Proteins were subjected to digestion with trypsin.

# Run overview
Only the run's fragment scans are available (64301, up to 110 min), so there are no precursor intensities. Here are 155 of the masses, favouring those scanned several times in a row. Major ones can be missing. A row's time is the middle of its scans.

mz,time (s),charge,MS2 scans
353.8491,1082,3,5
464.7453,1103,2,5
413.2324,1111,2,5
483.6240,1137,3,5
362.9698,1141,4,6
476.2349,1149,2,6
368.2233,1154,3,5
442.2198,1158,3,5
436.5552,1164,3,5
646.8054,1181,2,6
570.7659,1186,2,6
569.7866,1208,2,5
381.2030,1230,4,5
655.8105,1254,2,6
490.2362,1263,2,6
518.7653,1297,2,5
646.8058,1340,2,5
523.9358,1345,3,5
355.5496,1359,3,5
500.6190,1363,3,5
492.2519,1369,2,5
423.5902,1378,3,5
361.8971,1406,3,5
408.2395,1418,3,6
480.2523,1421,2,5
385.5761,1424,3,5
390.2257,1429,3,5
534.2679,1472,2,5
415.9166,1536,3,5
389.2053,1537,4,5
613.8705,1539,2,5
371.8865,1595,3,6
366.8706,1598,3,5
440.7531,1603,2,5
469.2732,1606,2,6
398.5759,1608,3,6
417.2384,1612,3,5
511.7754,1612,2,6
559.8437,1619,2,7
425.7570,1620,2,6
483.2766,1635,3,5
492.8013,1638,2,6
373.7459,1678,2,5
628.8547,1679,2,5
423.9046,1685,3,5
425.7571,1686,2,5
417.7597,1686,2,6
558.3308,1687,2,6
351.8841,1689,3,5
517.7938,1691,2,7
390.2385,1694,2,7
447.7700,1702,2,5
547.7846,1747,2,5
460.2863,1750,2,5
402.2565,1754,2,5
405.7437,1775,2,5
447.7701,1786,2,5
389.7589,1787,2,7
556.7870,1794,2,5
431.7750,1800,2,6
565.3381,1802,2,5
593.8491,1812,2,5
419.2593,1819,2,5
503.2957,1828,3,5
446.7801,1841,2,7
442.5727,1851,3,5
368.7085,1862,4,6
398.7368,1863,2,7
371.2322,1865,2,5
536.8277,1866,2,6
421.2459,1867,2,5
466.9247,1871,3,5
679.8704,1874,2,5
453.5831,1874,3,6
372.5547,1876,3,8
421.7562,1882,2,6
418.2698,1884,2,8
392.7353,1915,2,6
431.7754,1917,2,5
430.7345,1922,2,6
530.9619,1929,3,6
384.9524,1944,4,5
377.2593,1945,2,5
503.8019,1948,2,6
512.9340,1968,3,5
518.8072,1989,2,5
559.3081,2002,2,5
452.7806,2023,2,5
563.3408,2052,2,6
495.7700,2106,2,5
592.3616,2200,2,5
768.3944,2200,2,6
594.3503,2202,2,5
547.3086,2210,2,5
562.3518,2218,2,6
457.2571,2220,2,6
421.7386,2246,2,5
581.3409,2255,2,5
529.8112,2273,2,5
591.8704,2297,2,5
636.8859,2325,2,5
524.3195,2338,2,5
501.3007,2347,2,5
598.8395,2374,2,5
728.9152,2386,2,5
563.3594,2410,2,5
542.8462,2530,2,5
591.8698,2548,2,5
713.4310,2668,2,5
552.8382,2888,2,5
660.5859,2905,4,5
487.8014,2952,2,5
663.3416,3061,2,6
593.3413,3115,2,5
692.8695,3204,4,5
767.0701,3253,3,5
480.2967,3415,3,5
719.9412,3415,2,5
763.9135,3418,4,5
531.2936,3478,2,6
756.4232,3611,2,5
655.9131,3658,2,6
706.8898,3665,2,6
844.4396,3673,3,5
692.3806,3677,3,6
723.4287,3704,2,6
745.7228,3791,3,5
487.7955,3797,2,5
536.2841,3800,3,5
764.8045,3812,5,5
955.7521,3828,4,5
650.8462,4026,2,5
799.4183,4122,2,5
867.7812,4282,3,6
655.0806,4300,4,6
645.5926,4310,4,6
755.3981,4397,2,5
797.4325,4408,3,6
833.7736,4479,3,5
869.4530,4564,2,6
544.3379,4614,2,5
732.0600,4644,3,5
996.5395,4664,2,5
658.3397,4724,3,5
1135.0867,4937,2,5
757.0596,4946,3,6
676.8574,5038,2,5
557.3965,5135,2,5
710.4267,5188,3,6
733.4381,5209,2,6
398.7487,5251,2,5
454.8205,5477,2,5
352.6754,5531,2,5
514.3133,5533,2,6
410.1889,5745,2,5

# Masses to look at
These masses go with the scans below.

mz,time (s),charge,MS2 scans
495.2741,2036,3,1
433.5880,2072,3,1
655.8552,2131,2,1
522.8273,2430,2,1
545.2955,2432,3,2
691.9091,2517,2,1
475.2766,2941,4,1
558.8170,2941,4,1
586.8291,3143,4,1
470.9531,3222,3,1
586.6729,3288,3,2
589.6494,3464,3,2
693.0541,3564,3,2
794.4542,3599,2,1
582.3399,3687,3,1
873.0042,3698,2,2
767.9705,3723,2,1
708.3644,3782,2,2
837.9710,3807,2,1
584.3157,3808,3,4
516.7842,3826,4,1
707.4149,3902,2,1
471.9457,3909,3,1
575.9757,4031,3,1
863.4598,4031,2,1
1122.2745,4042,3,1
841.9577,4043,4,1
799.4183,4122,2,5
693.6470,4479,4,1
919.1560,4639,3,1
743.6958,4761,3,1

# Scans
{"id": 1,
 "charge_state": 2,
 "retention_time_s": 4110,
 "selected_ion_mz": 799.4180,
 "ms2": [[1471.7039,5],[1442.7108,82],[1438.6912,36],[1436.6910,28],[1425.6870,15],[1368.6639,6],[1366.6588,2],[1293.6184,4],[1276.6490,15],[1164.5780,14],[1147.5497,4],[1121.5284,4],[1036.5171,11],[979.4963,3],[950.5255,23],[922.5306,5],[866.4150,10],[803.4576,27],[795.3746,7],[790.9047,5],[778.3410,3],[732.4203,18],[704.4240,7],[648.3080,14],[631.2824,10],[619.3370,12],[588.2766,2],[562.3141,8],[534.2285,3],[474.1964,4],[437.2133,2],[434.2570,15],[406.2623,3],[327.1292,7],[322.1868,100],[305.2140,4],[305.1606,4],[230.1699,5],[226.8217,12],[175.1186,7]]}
Peptide: (tmtpro)-EQGIAFPNDFR
Est. probability: 99%
Matched peaks:
| m/z | ion |
|---|---|
| 175.1186 | y1 |
| 305.1606 | y2-NH3 |
| 305.2140 | cleaved tag |
| 322.1868 | y2 |
| 327.1292 | internal-PND |
| 406.2623 | a1 |
| 434.2570 | b1 |
| 437.2133 | y3 |
| 474.1964 | internal-FPND |
| 534.2285 | y4-NH3 |
| 562.3141 | b2 |
| 619.3370 | b3 |
| 631.2824 | y5-NH3 |
| 648.3080 | y5 |
| 704.4240 | a4 |
| 732.4203 | b4 |
| 790.9047 | precursor-NH3^2 |
| 795.3746 | y6 |
| 803.4576 | b5 |
| 866.4150 | y7 |
| 922.5306 | a6 |
| 950.5255 | b6 |
| 979.4963 | y8 |
| 1036.5171 | y9 |
| 1147.5497 | y10-NH3 |
| 1164.5780 | y10 |
| 1276.6490 | b9 |

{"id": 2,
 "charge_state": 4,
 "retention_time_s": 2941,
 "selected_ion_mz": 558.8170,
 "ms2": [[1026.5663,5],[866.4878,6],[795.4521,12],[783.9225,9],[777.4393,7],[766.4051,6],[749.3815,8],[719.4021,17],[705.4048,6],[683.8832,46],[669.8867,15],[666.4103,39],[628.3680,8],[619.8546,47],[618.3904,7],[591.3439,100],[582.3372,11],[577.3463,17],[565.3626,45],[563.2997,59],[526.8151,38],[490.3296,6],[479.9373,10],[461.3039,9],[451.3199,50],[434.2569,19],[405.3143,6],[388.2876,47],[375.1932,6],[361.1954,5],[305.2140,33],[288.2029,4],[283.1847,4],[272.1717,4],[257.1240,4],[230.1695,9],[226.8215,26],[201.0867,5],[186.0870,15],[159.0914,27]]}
Peptide: (tmtpro)-EEWK(tmtpro)GQAETNK(tmtpro)
Est. probability: 99%
Matched peaks:
| m/z | ion |
|---|---|
| 159.0914 | W immonium |
| 186.0870 | internal-GQ |
| 201.0867 | internal-AE |
| 257.1240 | internal-GQA |
| 283.1847 | y2^2 |
| 305.2140 | cleaved tag |
| 434.2569 | b1 |
| 451.3199 | y1 |
| 490.3296 | internal-K(tmtpro)G |
| 563.2997 | b2 |
| 565.3626 | y2 |
| 582.3372 | b4-H2O^2 |
| 591.3439 | b4^2 |
| 618.3904 | internal-K(tmtpro)GQ |
| 619.8546 | b5^2 |
| 666.4103 | y3 |
| 683.8832 | b6^2 |
| 719.4021 | b7^2 |
| 749.3815 | b3 |
| 777.4393 | y4-H2O |
| 783.9225 | b8^2 |
| 795.4521 | y4 |
| 866.4878 | y5 |

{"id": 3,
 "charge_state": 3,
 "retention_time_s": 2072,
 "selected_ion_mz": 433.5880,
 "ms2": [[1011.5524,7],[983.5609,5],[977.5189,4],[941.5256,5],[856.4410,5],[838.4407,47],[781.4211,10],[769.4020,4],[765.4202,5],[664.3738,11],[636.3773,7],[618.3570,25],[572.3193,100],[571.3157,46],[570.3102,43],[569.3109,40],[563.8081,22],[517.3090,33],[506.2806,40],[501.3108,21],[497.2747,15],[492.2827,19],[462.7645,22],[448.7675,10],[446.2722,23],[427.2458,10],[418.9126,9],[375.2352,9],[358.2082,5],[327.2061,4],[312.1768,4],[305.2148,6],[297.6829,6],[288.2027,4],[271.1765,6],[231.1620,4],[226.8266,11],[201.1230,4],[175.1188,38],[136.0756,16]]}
Peptide: (tmtpro)-RGYTAASIR
Est. probability: 99%
Matched peaks:
| m/z | ion |
|---|---|
| 136.0756 | Y immonium |
| 175.1188 | y1 |
| 201.1230 | internal-SI |
| 231.1620 | b1^2 |
| 271.1765 | y2-NH3 |
| 288.2027 | y2 |
| 305.2148 | cleaved tag |
| 358.2082 | y3-NH3 |
| 375.2352 | y3 |
| 427.2458 | b5^2 |
| 446.2722 | y4 |
| 462.7645 | b6^2 |
| 497.2747 | b7-H2O^2 |
| 501.3108 | b2-NH3 |
| 506.2806 | b7^2 |
| 517.3090 | y5 |
| 618.3570 | y6 |
| 664.3738 | b3-NH3 |
| 765.4202 | b4-NH3 |
| 781.4211 | y7 |
| 838.4407 | y8 |
| 983.5609 | a7 |
| 1011.5524 | b7 |

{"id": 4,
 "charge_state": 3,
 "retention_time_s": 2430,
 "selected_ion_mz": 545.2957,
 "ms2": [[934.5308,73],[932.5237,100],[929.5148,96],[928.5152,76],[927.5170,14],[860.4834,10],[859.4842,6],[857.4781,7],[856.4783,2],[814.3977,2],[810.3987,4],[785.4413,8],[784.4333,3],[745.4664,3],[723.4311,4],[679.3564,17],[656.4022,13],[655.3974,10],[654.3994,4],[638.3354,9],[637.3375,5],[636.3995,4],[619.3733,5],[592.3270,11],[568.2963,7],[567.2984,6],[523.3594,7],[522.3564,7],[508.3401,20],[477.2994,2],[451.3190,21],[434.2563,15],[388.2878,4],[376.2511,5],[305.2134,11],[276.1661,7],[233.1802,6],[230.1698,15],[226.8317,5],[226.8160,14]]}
Peptide: (tmtpro)-ATDSMTSQGK(tmtpro)
Est. probability: 90%
Matched peaks:
| m/z | ion |
|---|---|
| 305.2134 | cleaved tag |
| 376.2511 | b1 |
| 451.3190 | y1 |
| 477.2994 | b2 |
| 508.3401 | y2 |
| 592.3270 | b3 |
| 619.3733 | y3-NH3 |
| 636.3995 | y3 |
| 679.3564 | b4 |
| 723.4311 | y4 |
| 810.3987 | b5 |

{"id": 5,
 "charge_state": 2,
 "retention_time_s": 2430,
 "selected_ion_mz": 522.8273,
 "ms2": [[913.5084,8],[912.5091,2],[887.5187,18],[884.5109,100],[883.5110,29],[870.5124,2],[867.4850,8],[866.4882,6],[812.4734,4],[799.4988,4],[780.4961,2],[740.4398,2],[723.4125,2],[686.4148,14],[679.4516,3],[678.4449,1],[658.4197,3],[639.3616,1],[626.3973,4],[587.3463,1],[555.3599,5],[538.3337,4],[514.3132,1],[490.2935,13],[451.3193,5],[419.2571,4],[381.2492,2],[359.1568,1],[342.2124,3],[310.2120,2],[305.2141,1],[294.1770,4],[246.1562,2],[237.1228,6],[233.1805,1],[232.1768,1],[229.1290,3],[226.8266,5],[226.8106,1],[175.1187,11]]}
Peptide: (tmtpro)-NAPVIAR
Est. probability: 90%
Matched peaks:
| m/z | ion |
|---|---|
| 175.1187 | y1 |
| 229.1290 | y2-NH3 |
| 246.1562 | y2 |
| 305.2141 | cleaved tag |
| 310.2120 | internal-PVI |
| 342.2124 | y3-NH3 |
| 381.2492 | internal-APVI |
| 419.2571 | b1 |
| 490.2935 | b2 |
| 514.3132 | precursor-NH3^2 |
| 538.3337 | y5-NH3 |
| 555.3599 | y5 |
| 587.3463 | b3 |
| 626.3973 | y6 |
| 658.4197 | a4 |
| 686.4148 | b4 |
| 799.4988 | b5 |

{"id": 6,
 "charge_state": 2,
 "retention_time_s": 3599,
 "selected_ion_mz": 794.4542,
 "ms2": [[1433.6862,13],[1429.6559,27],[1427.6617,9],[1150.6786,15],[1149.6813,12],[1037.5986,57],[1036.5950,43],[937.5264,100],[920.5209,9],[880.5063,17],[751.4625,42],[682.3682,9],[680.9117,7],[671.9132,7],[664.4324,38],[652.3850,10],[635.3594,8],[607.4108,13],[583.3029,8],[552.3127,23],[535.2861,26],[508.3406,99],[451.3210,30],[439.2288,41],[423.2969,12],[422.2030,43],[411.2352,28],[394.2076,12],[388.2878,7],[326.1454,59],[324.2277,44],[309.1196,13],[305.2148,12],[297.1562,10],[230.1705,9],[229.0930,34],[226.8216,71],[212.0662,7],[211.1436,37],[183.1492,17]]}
Peptide: NNPLLVGESGVGK(tmtpro)
Est. probability: 99%
Matched peaks:
| m/z | ion |
|---|---|
| 183.1492 | internal-PL-CO |
| 211.1436 | internal-PL |
| 212.0662 | b2-NH3 |
| 229.0930 | b2 |
| 305.2148 | cleaved tag |
| 309.1196 | b3-NH3 |
| 324.2277 | internal-PLL |
| 326.1454 | b3 |
| 411.2352 | a4 |
| 422.2030 | b4-NH3 |
| 423.2969 | internal-PLLV |
| 439.2288 | b4 |
| 451.3210 | y1 |
| 508.3406 | y2 |
| 535.2861 | b5-NH3 |
| 552.3127 | b5 |
| 607.4108 | y3 |
| 664.4324 | y4 |
| 751.4625 | y5 |
| 880.5063 | y6 |
| 937.5264 | y7 |
| 1036.5950 | y8 |
| 1149.6813 | y9 |
| 1150.6786 | y9 isotope |

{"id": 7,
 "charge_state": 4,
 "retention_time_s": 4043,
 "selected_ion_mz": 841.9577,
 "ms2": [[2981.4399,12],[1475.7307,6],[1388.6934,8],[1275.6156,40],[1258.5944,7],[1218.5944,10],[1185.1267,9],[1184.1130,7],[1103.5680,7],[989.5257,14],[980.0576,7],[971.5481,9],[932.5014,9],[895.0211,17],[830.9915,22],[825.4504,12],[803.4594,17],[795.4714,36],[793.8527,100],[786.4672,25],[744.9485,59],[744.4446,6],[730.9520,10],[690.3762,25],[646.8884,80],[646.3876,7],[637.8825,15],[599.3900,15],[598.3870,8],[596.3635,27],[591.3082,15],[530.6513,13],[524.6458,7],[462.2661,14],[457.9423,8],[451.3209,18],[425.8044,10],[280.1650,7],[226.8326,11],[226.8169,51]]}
Peptide: (tmtpro)-K(tmtpro)LPEDTPVTAQTSIGDNGEIVESTVR
Est. probability: 99%
Matched peaks:
| m/z | ion |
|---|---|
| 425.8044 | b2^2 |
| 462.2661 | y4 |
| 591.3082 | y5 |
| 596.3635 | b5^2 |
| 637.8825 | b6-H2O^2 |
| 646.8884 | b6^2 |
| 690.3762 | y6 |
| 744.9485 | b8^2 |
| 786.4672 | b9-H2O^2 |
| 795.4714 | b9^2 |
| 803.4594 | y7 |
| 830.9915 | b10^2 |
| 895.0211 | b11^2 |
| 932.5014 | y8 |
| 980.0576 | b13-H2O^2 |
| 989.5257 | y9 |
| 1103.5680 | y10 |
| 1218.5944 | y11 |
| 1258.5944 | y12-NH3 |
| 1275.6156 | y12 |
| 1388.6934 | y13 |
| 1475.7307 | y14 |

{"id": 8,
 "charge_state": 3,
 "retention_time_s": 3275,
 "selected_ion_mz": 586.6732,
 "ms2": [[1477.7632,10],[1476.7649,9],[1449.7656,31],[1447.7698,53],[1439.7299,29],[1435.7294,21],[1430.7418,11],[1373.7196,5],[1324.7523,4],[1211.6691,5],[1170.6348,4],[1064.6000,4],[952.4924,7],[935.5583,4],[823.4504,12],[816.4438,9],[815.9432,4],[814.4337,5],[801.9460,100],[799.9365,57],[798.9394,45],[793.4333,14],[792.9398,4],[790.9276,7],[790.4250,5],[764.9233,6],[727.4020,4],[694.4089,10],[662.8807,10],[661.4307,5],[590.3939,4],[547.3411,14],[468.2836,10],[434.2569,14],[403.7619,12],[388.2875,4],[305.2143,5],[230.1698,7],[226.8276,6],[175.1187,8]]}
Peptide: (tmtpro)-ELFEEQAK(tmtpro)R
Est. probability: 99%
Matched peaks:
| m/z | ion |
|---|---|
| 175.1187 | y1 |
| 305.2143 | cleaved tag |
| 403.7619 | y4^2 |
| 434.2569 | b1 |
| 468.2836 | y5^2 |
| 547.3411 | b2 |
| 590.3939 | y2-NH3 |
| 661.4307 | y3-NH3 |
| 662.8807 | y8^2 |
| 694.4089 | b3 |
| 823.4504 | b4 |
| 935.5583 | y5 |
| 952.4924 | b5 |
| 1064.6000 | y6 |
| 1211.6691 | y7 |
| 1324.7523 | y8 |

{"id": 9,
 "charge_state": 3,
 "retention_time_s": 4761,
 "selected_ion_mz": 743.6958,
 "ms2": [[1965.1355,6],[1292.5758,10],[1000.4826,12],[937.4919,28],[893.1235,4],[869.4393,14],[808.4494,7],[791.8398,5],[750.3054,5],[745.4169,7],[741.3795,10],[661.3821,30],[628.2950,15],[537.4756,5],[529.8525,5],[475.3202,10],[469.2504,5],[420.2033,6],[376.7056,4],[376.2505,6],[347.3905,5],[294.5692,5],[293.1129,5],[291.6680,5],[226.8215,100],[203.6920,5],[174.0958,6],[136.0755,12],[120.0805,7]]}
Peptide: (tmtpro)-AVADFEYEMQLAHMNR
Est. probability: 99%
Matched peaks:
| m/z | ion |
|---|---|
| 120.0805 | F immonium |
| 136.0755 | Y immonium |
| 293.1129 | internal-EY |
| 376.2505 | b1 |
| 420.2033 | y3 |
| 475.3202 | b2 |
| 628.2950 | y5 |
| 661.3821 | b4 |
| 741.3795 | y6 |
| 808.4494 | b5 |
| 869.4393 | y7 |
| 937.4919 | b6 |
| 1000.4826 | y8 |
| 1292.5758 | y10 |

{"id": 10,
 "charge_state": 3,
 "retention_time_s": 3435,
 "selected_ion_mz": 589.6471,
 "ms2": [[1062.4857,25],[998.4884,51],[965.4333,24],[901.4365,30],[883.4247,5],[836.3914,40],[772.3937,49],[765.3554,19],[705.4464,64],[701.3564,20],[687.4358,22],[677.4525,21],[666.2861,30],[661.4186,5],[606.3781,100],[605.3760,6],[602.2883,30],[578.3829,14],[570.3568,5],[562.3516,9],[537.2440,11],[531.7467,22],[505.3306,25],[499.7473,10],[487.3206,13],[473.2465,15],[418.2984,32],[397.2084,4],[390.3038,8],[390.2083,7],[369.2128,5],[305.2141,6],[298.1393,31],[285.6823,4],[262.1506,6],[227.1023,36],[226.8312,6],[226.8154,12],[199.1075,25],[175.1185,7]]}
Peptide: (tmtpro)-ISTVPEAVEM(ox)QSR
Est. probability: 99%
Matched peaks:
| m/z | ion |
|---|---|
| 175.1185 | y1 |
| 199.1075 | internal-PE-CO |
| 227.1023 | internal-PE |
| 262.1506 | y2 |
| 298.1393 | internal-PEA |
| 305.2141 | cleaved tag |
| 390.2083 | y3 |
| 390.3038 | a1 |
| 397.2084 | internal-VPEA |
| 418.2984 | b1 |
| 473.2465 | y4-CH4SO |
| 487.3206 | b2-H2O |
| 499.7473 | y9-CH4SO^2 |
| 505.3306 | b2 |
| 531.7467 | y9^2 |
| 537.2440 | y4 |
| 578.3829 | a3 |
| 602.2883 | y5-CH4SO |
| 606.3781 | b3 |
| 666.2861 | y5 |
| 677.4525 | a4 |
| 687.4358 | b4-H2O |
| 701.3564 | y6-CH4SO |
| 705.4464 | b4 |
| 765.3554 | y6 |
| 772.3937 | y7-CH4SO |
| 836.3914 | y7 |
| 901.4365 | y8-CH4SO |
| 965.4333 | y8 |
| 998.4884 | y9-CH4SO |
| 1062.4857 | y9 |

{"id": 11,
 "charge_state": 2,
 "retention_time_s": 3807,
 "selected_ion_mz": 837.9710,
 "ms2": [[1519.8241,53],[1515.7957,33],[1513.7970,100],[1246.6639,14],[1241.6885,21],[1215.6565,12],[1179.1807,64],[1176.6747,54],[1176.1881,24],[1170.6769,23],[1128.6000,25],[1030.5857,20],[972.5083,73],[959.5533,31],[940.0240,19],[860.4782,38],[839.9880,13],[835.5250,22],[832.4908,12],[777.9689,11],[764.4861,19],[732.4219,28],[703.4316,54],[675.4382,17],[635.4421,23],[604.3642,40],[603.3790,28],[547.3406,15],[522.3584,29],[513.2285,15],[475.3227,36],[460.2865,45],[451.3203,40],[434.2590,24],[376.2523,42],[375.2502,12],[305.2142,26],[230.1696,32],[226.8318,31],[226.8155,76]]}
Peptide: (tmtpro)-ELGVPASAADITAR
Est. probability: 90%
Matched peaks:
| m/z | ion |
|---|---|
| 305.2142 | cleaved tag |
| 434.2590 | b1 |
| 460.2865 | y4 |
| 513.2285 | internal-PASAAD |
| 547.3406 | b2 |
| 604.3642 | b3 |
| 675.4382 | a4 |
| 703.4316 | b4 |
| 972.5083 | y10 |
| 1128.6000 | y12 |
| 1215.6565 | b10 |
| 1241.6885 | y13 |
Another precursor seems to contribute: (tmtpro)-AVQEQVASEK(tmtpro)AELAK(tmtpro) (3+, m/z 838.50): y1 451.3203, b2 475.3227, y2 522.3584, b3 603.3790, y3 635.4421, b4 732.4219, y4 764.4861, y5 835.5250, b5 860.4782, b6 959.5533, b7 1030.5857, b9 1246.6639

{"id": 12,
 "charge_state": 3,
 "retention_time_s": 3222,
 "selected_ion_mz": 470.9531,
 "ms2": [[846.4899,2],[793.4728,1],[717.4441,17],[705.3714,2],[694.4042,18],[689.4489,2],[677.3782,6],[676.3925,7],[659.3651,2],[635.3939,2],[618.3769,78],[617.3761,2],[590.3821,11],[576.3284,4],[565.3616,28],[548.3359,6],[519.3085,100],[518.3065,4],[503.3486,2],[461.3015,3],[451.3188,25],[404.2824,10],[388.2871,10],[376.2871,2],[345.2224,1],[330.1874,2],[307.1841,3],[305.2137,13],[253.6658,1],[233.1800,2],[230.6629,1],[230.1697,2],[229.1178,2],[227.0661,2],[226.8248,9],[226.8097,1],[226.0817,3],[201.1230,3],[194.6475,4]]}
Peptide: (tmtpro)-VDVVENK(tmtpro)
Est. probability: 95%
Matched peaks:
| m/z | ion |
|---|---|
| 201.1230 | internal-VE-CO |
| 229.1178 | internal-VE |
| 305.2137 | cleaved tag |
| 376.2871 | a1 |
| 404.2824 | b1 |
| 451.3188 | y1 |
| 519.3085 | b2 |
| 548.3359 | y2-NH3 |
| 565.3616 | y2 |
| 590.3821 | a3 |
| 618.3769 | b3 |
| 676.3925 | y3-H2O |
| 677.3782 | y3-NH3 |
| 689.4489 | a4 |
| 694.4042 | y3 |
| 717.4441 | b4 |
| 793.4728 | y4 |
| 846.4899 | b5 |

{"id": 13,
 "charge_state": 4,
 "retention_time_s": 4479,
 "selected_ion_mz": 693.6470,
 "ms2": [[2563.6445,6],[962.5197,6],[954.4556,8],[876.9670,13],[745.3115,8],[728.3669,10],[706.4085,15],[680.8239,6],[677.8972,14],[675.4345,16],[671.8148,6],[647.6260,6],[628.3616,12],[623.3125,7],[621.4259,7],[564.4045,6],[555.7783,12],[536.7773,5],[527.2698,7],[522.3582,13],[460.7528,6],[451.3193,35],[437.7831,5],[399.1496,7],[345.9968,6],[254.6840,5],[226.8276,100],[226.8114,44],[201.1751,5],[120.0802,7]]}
Peptide: (tmtpro)-M(ox)LK(tmtpro)EEVGPEDVAEVVAK(tmtpro)
Est. probability: 90%
Matched peaks:
| m/z | ion |
|---|---|
| 399.1496 | internal-GPED |
| 451.3193 | y1 |
| 522.3582 | y2 |
| 621.4259 | y3 |
| 628.3616 | b5^2 |
| 675.4345 | internal-LK(tmtpro)E |
| 677.8972 | b6^2 |
| 706.4085 | b7^2 |
| 876.9670 | b10^2 |

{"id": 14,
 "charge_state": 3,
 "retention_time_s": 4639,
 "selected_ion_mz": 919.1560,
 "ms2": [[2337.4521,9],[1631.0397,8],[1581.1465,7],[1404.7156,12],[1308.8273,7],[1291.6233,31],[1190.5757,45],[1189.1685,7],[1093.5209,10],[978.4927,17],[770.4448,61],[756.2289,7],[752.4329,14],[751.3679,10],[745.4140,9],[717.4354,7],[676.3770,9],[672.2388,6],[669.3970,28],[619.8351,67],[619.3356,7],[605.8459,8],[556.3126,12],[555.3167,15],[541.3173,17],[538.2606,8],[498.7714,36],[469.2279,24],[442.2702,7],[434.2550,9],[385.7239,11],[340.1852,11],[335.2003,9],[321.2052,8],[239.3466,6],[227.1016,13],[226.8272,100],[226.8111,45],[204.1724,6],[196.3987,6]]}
Peptide: (tmtpro)-HNITPEIELITPDQVNVAYER
Est. probability: 99%
Matched peaks:
| m/z | ion |
|---|---|
| 227.1016 | internal-PE |
| 335.2003 | b3^2 |
| 340.1852 | internal-PEI |
| 385.7239 | b4^2 |
| 434.2550 | b5^2 |
| 442.2702 | b1 |
| 469.2279 | internal-PEIE |
| 498.7714 | b6^2 |
| 538.2606 | y4 |
| 555.3167 | b7^2 |
| 556.3126 | b2 |
| 619.8351 | b8^2 |
| 669.3970 | b3 |
| 676.3770 | b9^2 |
| 751.3679 | y6 |
| 752.4329 | b4-H2O |
| 770.4448 | b4 |
| 978.4927 | y8 |
| 1093.5209 | y9 |
| 1190.5757 | y10 |
| 1291.6233 | y11 |
| 1404.7156 | y12 |

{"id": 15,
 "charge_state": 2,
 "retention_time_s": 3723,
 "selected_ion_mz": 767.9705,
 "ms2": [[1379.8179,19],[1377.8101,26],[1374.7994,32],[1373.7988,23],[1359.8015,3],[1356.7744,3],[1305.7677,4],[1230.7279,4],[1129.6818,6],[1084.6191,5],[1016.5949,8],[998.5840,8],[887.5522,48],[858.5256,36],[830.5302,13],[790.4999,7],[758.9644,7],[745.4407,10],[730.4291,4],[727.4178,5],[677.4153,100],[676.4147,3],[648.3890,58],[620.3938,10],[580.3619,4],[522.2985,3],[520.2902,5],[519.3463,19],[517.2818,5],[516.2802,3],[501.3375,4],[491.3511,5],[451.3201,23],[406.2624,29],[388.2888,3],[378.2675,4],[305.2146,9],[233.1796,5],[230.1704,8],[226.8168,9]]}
Peptide: (tmtpro)-TIEPLPEK(tmtpro)
Est. probability: 99%
Matched peaks:
| m/z | ion |
|---|---|
| 305.2146 | cleaved tag |
| 378.2675 | a1 |
| 406.2624 | b1 |
| 451.3201 | y1 |
| 491.3511 | a2 |
| 501.3375 | b2-H2O |
| 519.3463 | b2 |
| 580.3619 | y2 |
| 620.3938 | a3 |
| 648.3890 | b3 |
| 677.4153 | y3 |
| 745.4407 | b4 |
| 758.9644 | precursor-H2O^2 |
| 790.4999 | y4 |
| 830.5302 | a5 |
| 858.5256 | b5 |
| 887.5522 | y5 |
| 998.5840 | y6-H2O |
| 1016.5949 | y6 |
| 1084.6191 | b7 |
| 1129.6818 | y7 |

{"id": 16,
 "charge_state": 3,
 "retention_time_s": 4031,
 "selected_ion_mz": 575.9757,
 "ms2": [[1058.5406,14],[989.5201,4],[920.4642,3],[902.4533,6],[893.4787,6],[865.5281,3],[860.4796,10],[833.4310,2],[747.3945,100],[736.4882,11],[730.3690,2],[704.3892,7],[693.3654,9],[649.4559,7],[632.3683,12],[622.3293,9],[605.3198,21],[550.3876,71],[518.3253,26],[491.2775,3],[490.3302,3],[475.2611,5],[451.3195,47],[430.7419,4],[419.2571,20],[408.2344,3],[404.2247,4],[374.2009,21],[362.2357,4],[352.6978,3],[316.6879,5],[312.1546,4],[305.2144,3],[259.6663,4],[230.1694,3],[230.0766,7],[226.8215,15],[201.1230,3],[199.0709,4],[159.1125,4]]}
Peptide: (tmtpro)-DANVESLAFATGAR
Est. probability: 99%
Matched peaks:
| m/z | ion |
|---|---|
| 305.2144 | cleaved tag |
| 404.2247 | y4 |
| 475.2611 | y5 |
| 491.2775 | b2 |
| 605.3198 | b3 |
| 622.3293 | y6 |
| 693.3654 | y7 |
| 704.3892 | b4 |
| 833.4310 | b5 |
| 893.4787 | y9 |
| 902.4533 | b6-H2O |
| 920.4642 | b6 |
Another precursor seems to contribute: (tmtpro)-GGVNDLESVVK(tmtpro) (3+, m/z 575.67): b2 419.2571, y1 451.3195, b3 518.3253, y2 550.3876, b4 632.3683, y3 649.4559, y4 736.4882, b5 747.3945, b6 860.4796, y5 865.5281, b7 989.5201

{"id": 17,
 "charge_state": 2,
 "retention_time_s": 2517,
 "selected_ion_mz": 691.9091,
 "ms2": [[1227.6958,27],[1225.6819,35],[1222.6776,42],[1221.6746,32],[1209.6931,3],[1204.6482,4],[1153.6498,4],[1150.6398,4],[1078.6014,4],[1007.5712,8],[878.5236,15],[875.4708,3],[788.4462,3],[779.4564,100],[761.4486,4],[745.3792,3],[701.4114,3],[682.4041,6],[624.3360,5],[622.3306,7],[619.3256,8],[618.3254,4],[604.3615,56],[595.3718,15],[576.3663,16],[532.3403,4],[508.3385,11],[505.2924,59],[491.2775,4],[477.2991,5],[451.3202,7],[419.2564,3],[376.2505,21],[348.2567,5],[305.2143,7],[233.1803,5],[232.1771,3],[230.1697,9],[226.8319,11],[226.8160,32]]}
Peptide: (tmtpro)-AQ(deam)VPSSGK(tmtpro)
Est. probability: 99%
Matched peaks:
| m/z | ion |
|---|---|
| 305.2143 | cleaved tag |
| 348.2567 | a1 |
| 376.2505 | b1 |
| 451.3202 | y1 |
| 477.2991 | a2 |
| 505.2924 | b2 |
| 508.3385 | y2 |
| 576.3663 | a3 |
| 595.3718 | y3 |
| 604.3615 | b3 |
| 682.4041 | y4 |
| 701.4114 | b4 |
| 761.4486 | y5-H2O |
| 779.4564 | y5 |
| 788.4462 | b5 |
| 875.4708 | b6 |
| 878.5236 | y6 |
| 1007.5712 | y7 |

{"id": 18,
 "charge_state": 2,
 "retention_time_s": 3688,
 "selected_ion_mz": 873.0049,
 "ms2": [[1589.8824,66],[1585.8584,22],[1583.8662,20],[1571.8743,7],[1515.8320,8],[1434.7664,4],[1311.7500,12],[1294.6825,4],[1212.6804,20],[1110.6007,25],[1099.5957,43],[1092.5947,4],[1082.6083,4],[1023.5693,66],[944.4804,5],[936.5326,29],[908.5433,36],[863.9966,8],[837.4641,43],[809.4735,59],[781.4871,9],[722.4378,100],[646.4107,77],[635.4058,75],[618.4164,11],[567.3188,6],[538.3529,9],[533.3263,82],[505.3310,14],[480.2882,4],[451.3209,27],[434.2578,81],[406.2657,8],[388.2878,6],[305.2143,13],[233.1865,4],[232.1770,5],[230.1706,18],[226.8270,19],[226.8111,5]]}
Peptide: (tmtpro)-EVIYVDSPSK(tmtpro)
Est. probability: 99%
Matched peaks:
| m/z | ion |
|---|---|
| 305.2143 | cleaved tag |
| 406.2657 | a1 |
| 434.2578 | b1 |
| 451.3209 | y1 |
| 505.3310 | a2 |
| 533.3263 | b2 |
| 538.3529 | y2 |
| 618.4164 | a3 |
| 635.4058 | y3 |
| 646.4107 | b3 |
| 722.4378 | y4 |
| 809.4735 | b4 |
| 837.4641 | y5 |
| 863.9966 | precursor-H2O^2 |
| 908.5433 | b5 |
| 936.5326 | y6 |
| 1023.5693 | b6 |
| 1082.6083 | a7 |
| 1092.5947 | b7-H2O |
| 1099.5957 | y7 |
| 1110.6007 | b7 |
| 1212.6804 | y8 |
| 1294.6825 | b9 |
| 1311.7500 | y9 |

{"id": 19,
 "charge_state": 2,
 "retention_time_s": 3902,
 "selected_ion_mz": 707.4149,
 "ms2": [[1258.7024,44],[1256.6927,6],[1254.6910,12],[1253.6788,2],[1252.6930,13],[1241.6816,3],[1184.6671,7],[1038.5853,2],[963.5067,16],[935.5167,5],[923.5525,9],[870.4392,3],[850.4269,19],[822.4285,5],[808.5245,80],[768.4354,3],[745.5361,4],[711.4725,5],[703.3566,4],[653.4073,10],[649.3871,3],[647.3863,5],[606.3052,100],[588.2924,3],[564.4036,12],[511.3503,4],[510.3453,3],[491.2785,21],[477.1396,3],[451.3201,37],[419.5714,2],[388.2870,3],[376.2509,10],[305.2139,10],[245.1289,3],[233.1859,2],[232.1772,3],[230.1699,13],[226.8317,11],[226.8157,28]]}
Peptide: (tmtpro)-ADDPFIK(tmtpro)
Est. probability: 99%
Matched peaks:
| m/z | ion |
|---|---|
| 245.1289 | internal-PF |
| 305.2139 | cleaved tag |
| 376.2509 | b1 |
| 451.3201 | y1 |
| 491.2785 | b2 |
| 564.4036 | y2 |
| 588.2924 | b3-H2O |
| 606.3052 | b3 |
| 703.3566 | b4 |
| 711.4725 | y3 |
| 808.5245 | y4 |
| 822.4285 | a5 |
| 850.4269 | b5 |
| 923.5525 | y5 |
| 935.5167 | a6 |
| 963.5067 | b6 |
| 1038.5853 | y6 |

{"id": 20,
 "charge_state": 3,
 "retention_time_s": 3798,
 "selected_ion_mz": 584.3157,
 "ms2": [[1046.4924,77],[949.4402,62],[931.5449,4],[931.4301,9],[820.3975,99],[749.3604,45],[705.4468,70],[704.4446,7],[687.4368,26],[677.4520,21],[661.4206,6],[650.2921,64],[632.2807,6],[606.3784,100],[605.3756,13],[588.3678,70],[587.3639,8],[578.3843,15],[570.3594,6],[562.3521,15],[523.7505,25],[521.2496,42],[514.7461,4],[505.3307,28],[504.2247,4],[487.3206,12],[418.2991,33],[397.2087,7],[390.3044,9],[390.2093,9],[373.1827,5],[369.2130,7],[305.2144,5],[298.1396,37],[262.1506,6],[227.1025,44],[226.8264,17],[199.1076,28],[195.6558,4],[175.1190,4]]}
Relative to scan 10, the neutral mass is about 15.99 Da lighter. The peaks in common include that scan's b1, b2, b3, b4, y1, y2 and y3. Moved by the same mass: scan 10's y4 to 521.2496, y5 to 650.2921, y6 to 749.3604, y7 to 820.3975, y8 to 949.4402.
Peptide: (tmtpro)-ISTVPEAVEMQSR
Est. probability: 99%
Matched peaks:
| m/z | ion |
|---|---|
| 175.1190 | y1 |
| 199.1076 | internal-PE-CO |
| 227.1025 | internal-PE |
| 262.1506 | y2 |
| 298.1396 | internal-PEA |
| 305.2144 | cleaved tag |
| 373.1827 | y3-NH3 |
| 390.2093 | y3 |
| 390.3044 | a1 |
| 397.2087 | internal-VPEA |
| 418.2991 | b1 |
| 487.3206 | b2-H2O |
| 504.2247 | y4-NH3 |
| 505.3307 | b2 |
| 514.7461 | y9-H2O^2 |
| 521.2496 | y4 |
| 523.7505 | y9^2 |
| 578.3843 | a3 |
| 588.3678 | b3-H2O |
| 606.3784 | b3 |
| 632.2807 | y5-H2O |
| 650.2921 | y5 |
| 677.4520 | a4 |
| 687.4368 | b4-H2O |
| 705.4468 | b4 |
| 749.3604 | y6 |
| 820.3975 | y7 |
| 931.4301 | y8-H2O |
| 931.5449 | b6 |
| 949.4402 | y8 |
| 1046.4924 | y9 |

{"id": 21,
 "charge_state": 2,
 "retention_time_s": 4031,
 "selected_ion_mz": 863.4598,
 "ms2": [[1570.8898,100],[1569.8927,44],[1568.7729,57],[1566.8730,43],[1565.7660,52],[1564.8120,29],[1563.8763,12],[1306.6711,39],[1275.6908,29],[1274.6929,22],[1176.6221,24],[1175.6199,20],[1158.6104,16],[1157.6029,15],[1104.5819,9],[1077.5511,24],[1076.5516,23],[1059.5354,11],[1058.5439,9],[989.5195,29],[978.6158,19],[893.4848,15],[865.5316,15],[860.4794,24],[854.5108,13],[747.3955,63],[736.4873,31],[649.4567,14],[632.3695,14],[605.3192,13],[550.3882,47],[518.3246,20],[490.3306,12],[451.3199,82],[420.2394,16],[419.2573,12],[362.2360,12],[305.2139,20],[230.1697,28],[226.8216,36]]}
Peptide: (tmtpro)-DANVESLAFATGAR
Est. probability: 90%
Matched peaks:
| m/z | ion |
|---|---|
| 305.2139 | cleaved tag |
| 420.2394 | b1 |
| 605.3192 | b3 |
| 893.4848 | y9 |
| 1104.5819 | b8 |
| 1306.6711 | y13 |
Another precursor seems to contribute: (tmtpro)-GGVNDLESVVK(tmtpro) (2+, m/z 863.01): b2 419.2573, y1 451.3199, b3 518.3246, y2 550.3882, b4 632.3695, y3 649.4567, y4 736.4873, b5 747.3955, b6 860.4794, y5 865.5316, y6 978.6158, b7 989.5195, b8 1076.5516, b9 1175.6199, b10 1274.6929

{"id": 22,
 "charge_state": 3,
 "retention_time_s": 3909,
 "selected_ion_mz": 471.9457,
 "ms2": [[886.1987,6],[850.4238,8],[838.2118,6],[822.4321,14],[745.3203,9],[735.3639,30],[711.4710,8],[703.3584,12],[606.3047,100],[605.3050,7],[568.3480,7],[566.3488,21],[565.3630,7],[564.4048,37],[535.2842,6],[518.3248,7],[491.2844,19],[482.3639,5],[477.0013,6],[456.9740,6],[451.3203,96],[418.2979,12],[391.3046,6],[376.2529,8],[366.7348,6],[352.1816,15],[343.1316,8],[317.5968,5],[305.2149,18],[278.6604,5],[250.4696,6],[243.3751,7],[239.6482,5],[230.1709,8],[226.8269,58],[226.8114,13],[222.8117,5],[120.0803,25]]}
The same neutral mass as scan 19, at another charge and at about the same time. Recurring here: scan 19's b1, b2, b3, b4, b5, y1, y2 and y3.
Peptide: (tmtpro)-ADDPFIK(tmtpro)
Est. probability: 99%
Matched peaks:
| m/z | ion |
|---|---|
| 120.0803 | F immonium |
| 305.2149 | cleaved tag |
| 376.2529 | b1 |
| 451.3203 | y1 |
| 491.2844 | b2 |
| 564.4048 | y2 |
| 606.3047 | b3 |
| 703.3584 | b4 |
| 711.4710 | y3 |
| 822.4321 | a5 |
| 850.4238 | b5 |

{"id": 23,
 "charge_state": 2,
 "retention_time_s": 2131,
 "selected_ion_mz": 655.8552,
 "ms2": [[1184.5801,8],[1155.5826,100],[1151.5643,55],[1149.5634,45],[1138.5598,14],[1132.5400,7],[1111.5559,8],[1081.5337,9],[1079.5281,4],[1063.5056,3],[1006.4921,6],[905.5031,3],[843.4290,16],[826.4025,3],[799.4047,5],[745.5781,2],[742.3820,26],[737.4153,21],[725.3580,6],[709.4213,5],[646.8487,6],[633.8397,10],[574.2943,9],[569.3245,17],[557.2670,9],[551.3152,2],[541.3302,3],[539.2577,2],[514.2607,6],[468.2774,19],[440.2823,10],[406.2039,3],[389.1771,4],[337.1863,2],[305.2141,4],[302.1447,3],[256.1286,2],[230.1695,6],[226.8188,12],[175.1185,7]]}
Peptide: (tmtpro)-YTPAPASGSR
Est. probability: 99%
Matched peaks:
| m/z | ion |
|---|---|
| 175.1185 | y1 |
| 256.1286 | internal-PAS |
| 302.1447 | y3-NH3 |
| 305.2141 | cleaved tag |
| 337.1863 | internal-PAPA |
| 389.1771 | y4-NH3 |
| 406.2039 | y4 |
| 440.2823 | a1 |
| 468.2774 | b1 |
| 541.3302 | a2 |
| 551.3152 | b2-H2O |
| 557.2670 | y6-NH3 |
| 569.3245 | b2 |
| 574.2943 | y6 |
| 646.8487 | precursor-H2O^2 |
| 709.4213 | a4 |
| 725.3580 | y8-NH3 |
| 737.4153 | b4 |
| 742.3820 | y8 |
| 826.4025 | y9-NH3 |
| 843.4290 | y9 |
| 905.5031 | b6 |

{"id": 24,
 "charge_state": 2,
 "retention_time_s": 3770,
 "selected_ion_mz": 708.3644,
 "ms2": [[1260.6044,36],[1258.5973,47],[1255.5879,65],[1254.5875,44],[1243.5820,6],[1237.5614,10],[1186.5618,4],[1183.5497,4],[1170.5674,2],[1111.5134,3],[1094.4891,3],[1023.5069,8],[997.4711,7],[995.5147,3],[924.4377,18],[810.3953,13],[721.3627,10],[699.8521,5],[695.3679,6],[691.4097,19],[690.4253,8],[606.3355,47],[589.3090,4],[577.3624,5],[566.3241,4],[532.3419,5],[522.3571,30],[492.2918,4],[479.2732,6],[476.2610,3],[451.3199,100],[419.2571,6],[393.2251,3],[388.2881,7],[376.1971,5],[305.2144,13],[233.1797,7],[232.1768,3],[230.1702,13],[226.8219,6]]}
Peptide: (tmtpro)-NFEDNVFAR
Est. probability: 99%
Matched peaks:
| m/z | ion |
|---|---|
| 305.2144 | cleaved tag |
| 376.1971 | y3-NH3 |
| 393.2251 | y3 |
| 419.2571 | b1 |
| 492.2918 | y4 |
| 566.3241 | b2 |
| 589.3090 | y5-NH3 |
| 606.3355 | y5 |
| 695.3679 | b3 |
| 699.8521 | precursor-NH3^2 |
| 721.3627 | y6 |
| 810.3953 | b4 |
| 924.4377 | b5 |
| 995.5147 | a6 |
| 997.4711 | y8 |
| 1023.5069 | b6 |
| 1170.5674 | b7 |

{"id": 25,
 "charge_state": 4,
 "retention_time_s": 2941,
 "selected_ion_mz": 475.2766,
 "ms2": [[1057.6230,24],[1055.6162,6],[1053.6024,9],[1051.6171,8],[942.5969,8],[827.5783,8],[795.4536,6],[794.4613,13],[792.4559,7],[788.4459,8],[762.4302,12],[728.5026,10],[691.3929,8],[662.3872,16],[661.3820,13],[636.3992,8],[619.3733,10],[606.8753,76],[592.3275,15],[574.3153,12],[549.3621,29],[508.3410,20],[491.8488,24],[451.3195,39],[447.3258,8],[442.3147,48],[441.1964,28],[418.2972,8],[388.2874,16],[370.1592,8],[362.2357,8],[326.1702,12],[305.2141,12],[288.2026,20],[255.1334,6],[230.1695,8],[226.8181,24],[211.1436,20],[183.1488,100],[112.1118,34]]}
Peptide: (tmtpro)-EASVATATQVQGK(tmtpro)
Est. probability: 99%
Matched peaks:
| m/z | ion |
|---|---|
| 305.2141 | cleaved tag |
| 451.3195 | y1 |
| 508.3410 | y2 |
| 574.3153 | b3-H2O |
| 592.3275 | b3 |
| 619.3733 | y3-NH3 |
| 636.3992 | y3 |
| 691.3929 | b4 |
| 762.4302 | b5 |

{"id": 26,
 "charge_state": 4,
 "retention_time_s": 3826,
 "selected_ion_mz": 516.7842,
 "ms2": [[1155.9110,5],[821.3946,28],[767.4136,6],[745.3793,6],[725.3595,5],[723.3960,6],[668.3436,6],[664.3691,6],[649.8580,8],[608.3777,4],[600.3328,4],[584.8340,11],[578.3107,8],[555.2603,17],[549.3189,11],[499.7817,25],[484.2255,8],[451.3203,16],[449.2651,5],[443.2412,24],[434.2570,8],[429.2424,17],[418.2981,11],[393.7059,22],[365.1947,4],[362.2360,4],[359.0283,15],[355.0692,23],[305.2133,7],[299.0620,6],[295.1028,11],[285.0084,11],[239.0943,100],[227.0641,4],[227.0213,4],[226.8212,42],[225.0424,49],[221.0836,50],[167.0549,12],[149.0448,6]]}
Peptide: (tmtpro)-ASHEGVLVAEVIAGHN(deam)R
Est. probability: 90%
Matched peaks:
| m/z | ion |
|---|---|
| 305.2133 | cleaved tag |
| 365.1947 | b4^2 |
| 393.7059 | b5^2 |
| 443.2412 | b6^2 |
| 484.2255 | y4 |
| 499.7817 | b7^2 |
| 549.3189 | b8^2 |
| 555.2603 | y5 |
| 584.8340 | b9^2 |
| 668.3436 | y6 |
| 767.4136 | y7 |

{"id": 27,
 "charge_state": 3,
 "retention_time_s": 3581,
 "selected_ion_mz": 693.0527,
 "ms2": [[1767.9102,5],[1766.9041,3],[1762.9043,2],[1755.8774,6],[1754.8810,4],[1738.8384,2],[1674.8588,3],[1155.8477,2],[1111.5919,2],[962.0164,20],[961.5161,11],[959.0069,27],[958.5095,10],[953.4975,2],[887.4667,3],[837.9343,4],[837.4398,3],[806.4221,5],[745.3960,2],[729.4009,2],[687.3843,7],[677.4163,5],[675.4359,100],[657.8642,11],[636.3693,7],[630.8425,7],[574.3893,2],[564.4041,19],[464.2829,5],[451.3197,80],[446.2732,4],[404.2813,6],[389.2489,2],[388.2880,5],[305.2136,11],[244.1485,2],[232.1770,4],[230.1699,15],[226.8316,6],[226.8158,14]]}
Peptide: (tmtpro)-VSEADFSK(tmtpro)SELTR
Est. probability: 75%
Matched peaks:
| m/z | ion |
|---|---|
| 305.2136 | cleaved tag |
| 389.2489 | y3 |
| 404.2813 | b1 |
| 636.3693 | y8^2 |
| 687.3843 | precursor-NH3^3 |
| 729.4009 | y10^2 |
| 806.4221 | b5 |
| 837.4398 | y12^2 |
| 837.9343 | y12^2 isotope |
| 953.4975 | b6 |

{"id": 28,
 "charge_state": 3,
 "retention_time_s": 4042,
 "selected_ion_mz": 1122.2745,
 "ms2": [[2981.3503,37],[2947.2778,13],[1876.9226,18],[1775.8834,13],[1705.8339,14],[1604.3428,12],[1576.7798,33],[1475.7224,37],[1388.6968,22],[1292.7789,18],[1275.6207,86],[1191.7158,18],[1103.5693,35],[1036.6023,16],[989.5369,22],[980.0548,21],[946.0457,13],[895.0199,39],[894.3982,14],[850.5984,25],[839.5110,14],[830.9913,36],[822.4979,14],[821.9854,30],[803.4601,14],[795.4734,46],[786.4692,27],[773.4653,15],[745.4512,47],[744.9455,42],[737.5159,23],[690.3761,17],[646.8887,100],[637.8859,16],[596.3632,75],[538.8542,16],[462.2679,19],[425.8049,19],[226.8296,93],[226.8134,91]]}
Same neutral mass as scan 7, at another charge and at about the same time. The peaks in common include scan 7's y4, y6, y7, y9, y10, y12, y13 and y14.
Peptide: (tmtpro)-K(tmtpro)LPEDTPVTAQTSIGDNGEIVESTVR
Est. probability: 99%
Matched peaks:
| m/z | ion |
|---|---|
| 425.8049 | b2^2 |
| 462.2679 | y4 |
| 538.8542 | b4^2 |
| 596.3632 | b5^2 |
| 637.8859 | b6-H2O^2 |
| 646.8887 | b6^2 |
| 690.3761 | y6 |
| 737.5159 | b1 |
| 744.9455 | b8^2 |
| 745.4512 | b8^2 isotope |
| 786.4692 | b9-H2O^2 |
| 795.4734 | b9^2 |
| 803.4601 | y7 |
| 821.9854 | b10-H2O^2 |
| 830.9913 | b10^2 |
| 850.5984 | b2 |
| 895.0199 | b11^2 |
| 980.0548 | b13-H2O^2 |
| 989.5369 | y9 |
| 1036.6023 | b14-H2O^2 |
| 1103.5693 | y10 |
| 1191.7158 | b5 |
| 1275.6207 | y12 |
| 1292.7789 | b6 |
| 1388.6968 | y13 |
| 1475.7224 | y14 |
| 1576.7798 | y15 |
| 1775.8834 | y17 |
| 1876.9226 | y18 |

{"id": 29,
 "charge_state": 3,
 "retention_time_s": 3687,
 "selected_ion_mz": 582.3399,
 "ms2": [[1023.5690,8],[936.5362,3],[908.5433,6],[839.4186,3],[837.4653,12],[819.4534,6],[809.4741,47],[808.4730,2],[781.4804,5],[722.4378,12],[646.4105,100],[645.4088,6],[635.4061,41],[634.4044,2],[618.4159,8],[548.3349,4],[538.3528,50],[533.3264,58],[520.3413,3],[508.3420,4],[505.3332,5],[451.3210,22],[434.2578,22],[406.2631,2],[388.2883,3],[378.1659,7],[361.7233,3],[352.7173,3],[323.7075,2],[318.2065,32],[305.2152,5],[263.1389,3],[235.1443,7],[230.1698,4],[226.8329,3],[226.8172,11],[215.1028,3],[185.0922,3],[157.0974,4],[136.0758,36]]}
The same neutral mass as scan 18, at another charge and at about the same time. Shared peaks include scan 18's b5, b6, y1, y2, y3, y4, y5 and y6.
Peptide: (tmtpro)-EVIYVDSPSK(tmtpro)
Est. probability: 99%
Matched peaks:
| m/z | ion |
|---|---|
| 136.0758 | Y immonium |
| 157.0974 | internal-SP-CO |
| 185.0922 | internal-SP |
| 215.1028 | internal-VD |
| 235.1443 | internal-YV-CO |
| 263.1389 | internal-YV |
| 305.2152 | cleaved tag |
| 318.2065 | y3^2 |
| 352.7173 | y4-H2O^2 |
| 361.7233 | y4^2 |
| 378.1659 | internal-YVD |
| 406.2631 | a1 |
| 434.2578 | b1 |
| 451.3210 | y1 |
| 505.3332 | a2 |
| 520.3413 | y2-H2O |
| 533.3264 | b2 |
| 538.3528 | y2 |
| 618.4159 | a3 |
| 635.4061 | y3 |
| 646.4105 | b3 |
| 722.4378 | y4 |
| 781.4804 | a4 |
| 809.4741 | b4 |
| 819.4534 | y5-H2O |
| 837.4653 | y5 |
| 908.5433 | b5 |
| 936.5362 | y6 |
| 1023.5690 | b6 |

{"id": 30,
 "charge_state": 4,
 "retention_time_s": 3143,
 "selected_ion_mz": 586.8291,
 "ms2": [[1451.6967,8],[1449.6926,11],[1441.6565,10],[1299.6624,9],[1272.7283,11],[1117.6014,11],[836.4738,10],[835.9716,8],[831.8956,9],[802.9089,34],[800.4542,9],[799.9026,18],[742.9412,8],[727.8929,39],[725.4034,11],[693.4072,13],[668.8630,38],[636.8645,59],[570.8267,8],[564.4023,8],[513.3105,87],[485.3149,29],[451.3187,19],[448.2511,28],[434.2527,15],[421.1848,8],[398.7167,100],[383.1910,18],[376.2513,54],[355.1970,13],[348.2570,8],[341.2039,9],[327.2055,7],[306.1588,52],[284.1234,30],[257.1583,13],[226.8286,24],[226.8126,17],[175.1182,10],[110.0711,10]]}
Peptide: (tmtpro)-AHPADVLPQEM(ox)DK(tmtpro)LR
Est. probability: 99%
Matched peaks:
| m/z | ion |
|---|---|
| 110.0711 | H immonium |
| 175.1182 | y1 |
| 257.1583 | b2^2 |
| 284.1234 | internal-PAD |
| 341.2039 | b4^2 |
| 348.2570 | a1 |
| 376.2513 | b1 |
| 383.1910 | internal-PADV |
| 398.7167 | b5^2 |
| 421.1848 | internal-HPAD |
| 448.2511 | b6^2 |
| 485.3149 | a2 |
| 513.3105 | b2 |
| 570.8267 | precursor-CH4SO^4 |
| 636.8645 | y8-CH4SO^2 |
| 668.8630 | y8^2 |
| 693.4072 | y9-CH4SO^2 |
| 725.4034 | y9^2 |
| 1272.7283 | y8-CH4SO |

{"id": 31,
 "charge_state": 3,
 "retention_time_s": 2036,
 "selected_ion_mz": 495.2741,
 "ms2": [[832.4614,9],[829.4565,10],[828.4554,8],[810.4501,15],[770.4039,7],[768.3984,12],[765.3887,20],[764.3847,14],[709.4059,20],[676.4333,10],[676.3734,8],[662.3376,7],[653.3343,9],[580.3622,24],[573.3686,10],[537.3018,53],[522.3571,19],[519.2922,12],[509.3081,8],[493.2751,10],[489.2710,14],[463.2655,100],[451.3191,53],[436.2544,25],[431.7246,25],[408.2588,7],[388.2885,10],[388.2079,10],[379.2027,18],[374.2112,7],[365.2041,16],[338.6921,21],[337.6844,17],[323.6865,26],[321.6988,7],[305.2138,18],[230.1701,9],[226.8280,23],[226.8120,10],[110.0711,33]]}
Peptide: (tmtpro)-MTHTEEK(tmtpro)
Est. probability: 99%
Matched peaks:
| m/z | ion |
|---|---|
| 110.0711 | H immonium |
| 305.2138 | cleaved tag |
| 337.6844 | b3^2 |
| 379.2027 | b4-H2O^2 |
| 388.2079 | b4^2 |
| 408.2588 | a1 |
| 436.2544 | b1 |
| 451.3191 | y1 |
| 489.2710 | precursor-H2O^3 |
| 509.3081 | a2 |
| 519.2922 | b2-H2O |
| 537.3018 | b2 |
| 580.3622 | y2 |
| 709.4059 | y3 |
| 810.4501 | y4 |

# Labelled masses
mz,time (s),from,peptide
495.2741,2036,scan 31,(tmtpro)-MTHTEEK(tmtpro)
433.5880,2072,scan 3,(tmtpro)-RGYTAASIR
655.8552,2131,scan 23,(tmtpro)-YTPAPASGSR
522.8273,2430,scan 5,(tmtpro)-NAPVIAR
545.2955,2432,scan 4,(tmtpro)-ATDSMTSQGK(tmtpro)
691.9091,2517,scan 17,(tmtpro)-AQ(deam)VPSSGK(tmtpro)
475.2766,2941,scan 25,(tmtpro)-EASVATATQVQGK(tmtpro)
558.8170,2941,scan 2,(tmtpro)-EEWK(tmtpro)GQAETNK(tmtpro)
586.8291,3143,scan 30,(tmtpro)-AHPADVLPQEM(ox)DK(tmtpro)LR
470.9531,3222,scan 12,(tmtpro)-VDVVENK(tmtpro)
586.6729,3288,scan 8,(tmtpro)-ELFEEQAK(tmtpro)R
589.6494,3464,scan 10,(tmtpro)-ISTVPEAVEM(ox)QSR
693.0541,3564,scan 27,(tmtpro)-VSEADFSK(tmtpro)SELTR (uncertain)
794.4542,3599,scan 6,NNPLLVGESGVGK(tmtpro)
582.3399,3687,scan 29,(tmtpro)-EVIYVDSPSK(tmtpro)
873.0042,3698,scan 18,(tmtpro)-EVIYVDSPSK(tmtpro)
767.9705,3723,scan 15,(tmtpro)-TIEPLPEK(tmtpro)
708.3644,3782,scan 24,(tmtpro)-NFEDNVFAR
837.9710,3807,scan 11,(tmtpro)-ELGVPASAADITAR
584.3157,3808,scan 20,(tmtpro)-ISTVPEAVEMQSR
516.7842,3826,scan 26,(tmtpro)-ASHEGVLVAEVIAGHN(deam)R
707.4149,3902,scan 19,(tmtpro)-ADDPFIK(tmtpro)
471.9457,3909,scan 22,(tmtpro)-ADDPFIK(tmtpro)
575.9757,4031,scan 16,(tmtpro)-DANVESLAFATGAR
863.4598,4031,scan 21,(tmtpro)-DANVESLAFATGAR
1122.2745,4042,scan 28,(tmtpro)-K(tmtpro)LPEDTPVTAQTSIGDNGEIVESTVR
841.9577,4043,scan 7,(tmtpro)-K(tmtpro)LPEDTPVTAQTSIGDNGEIVESTVR
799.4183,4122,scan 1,(tmtpro)-EQGIAFPNDFR
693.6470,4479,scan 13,(tmtpro)-M(ox)LK(tmtpro)EEVGPEDVAEVVAK(tmtpro)
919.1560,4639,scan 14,(tmtpro)-HNITPEIELITPDQVNVAYER
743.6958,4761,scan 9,(tmtpro)-AVADFEYEMQLAHMNR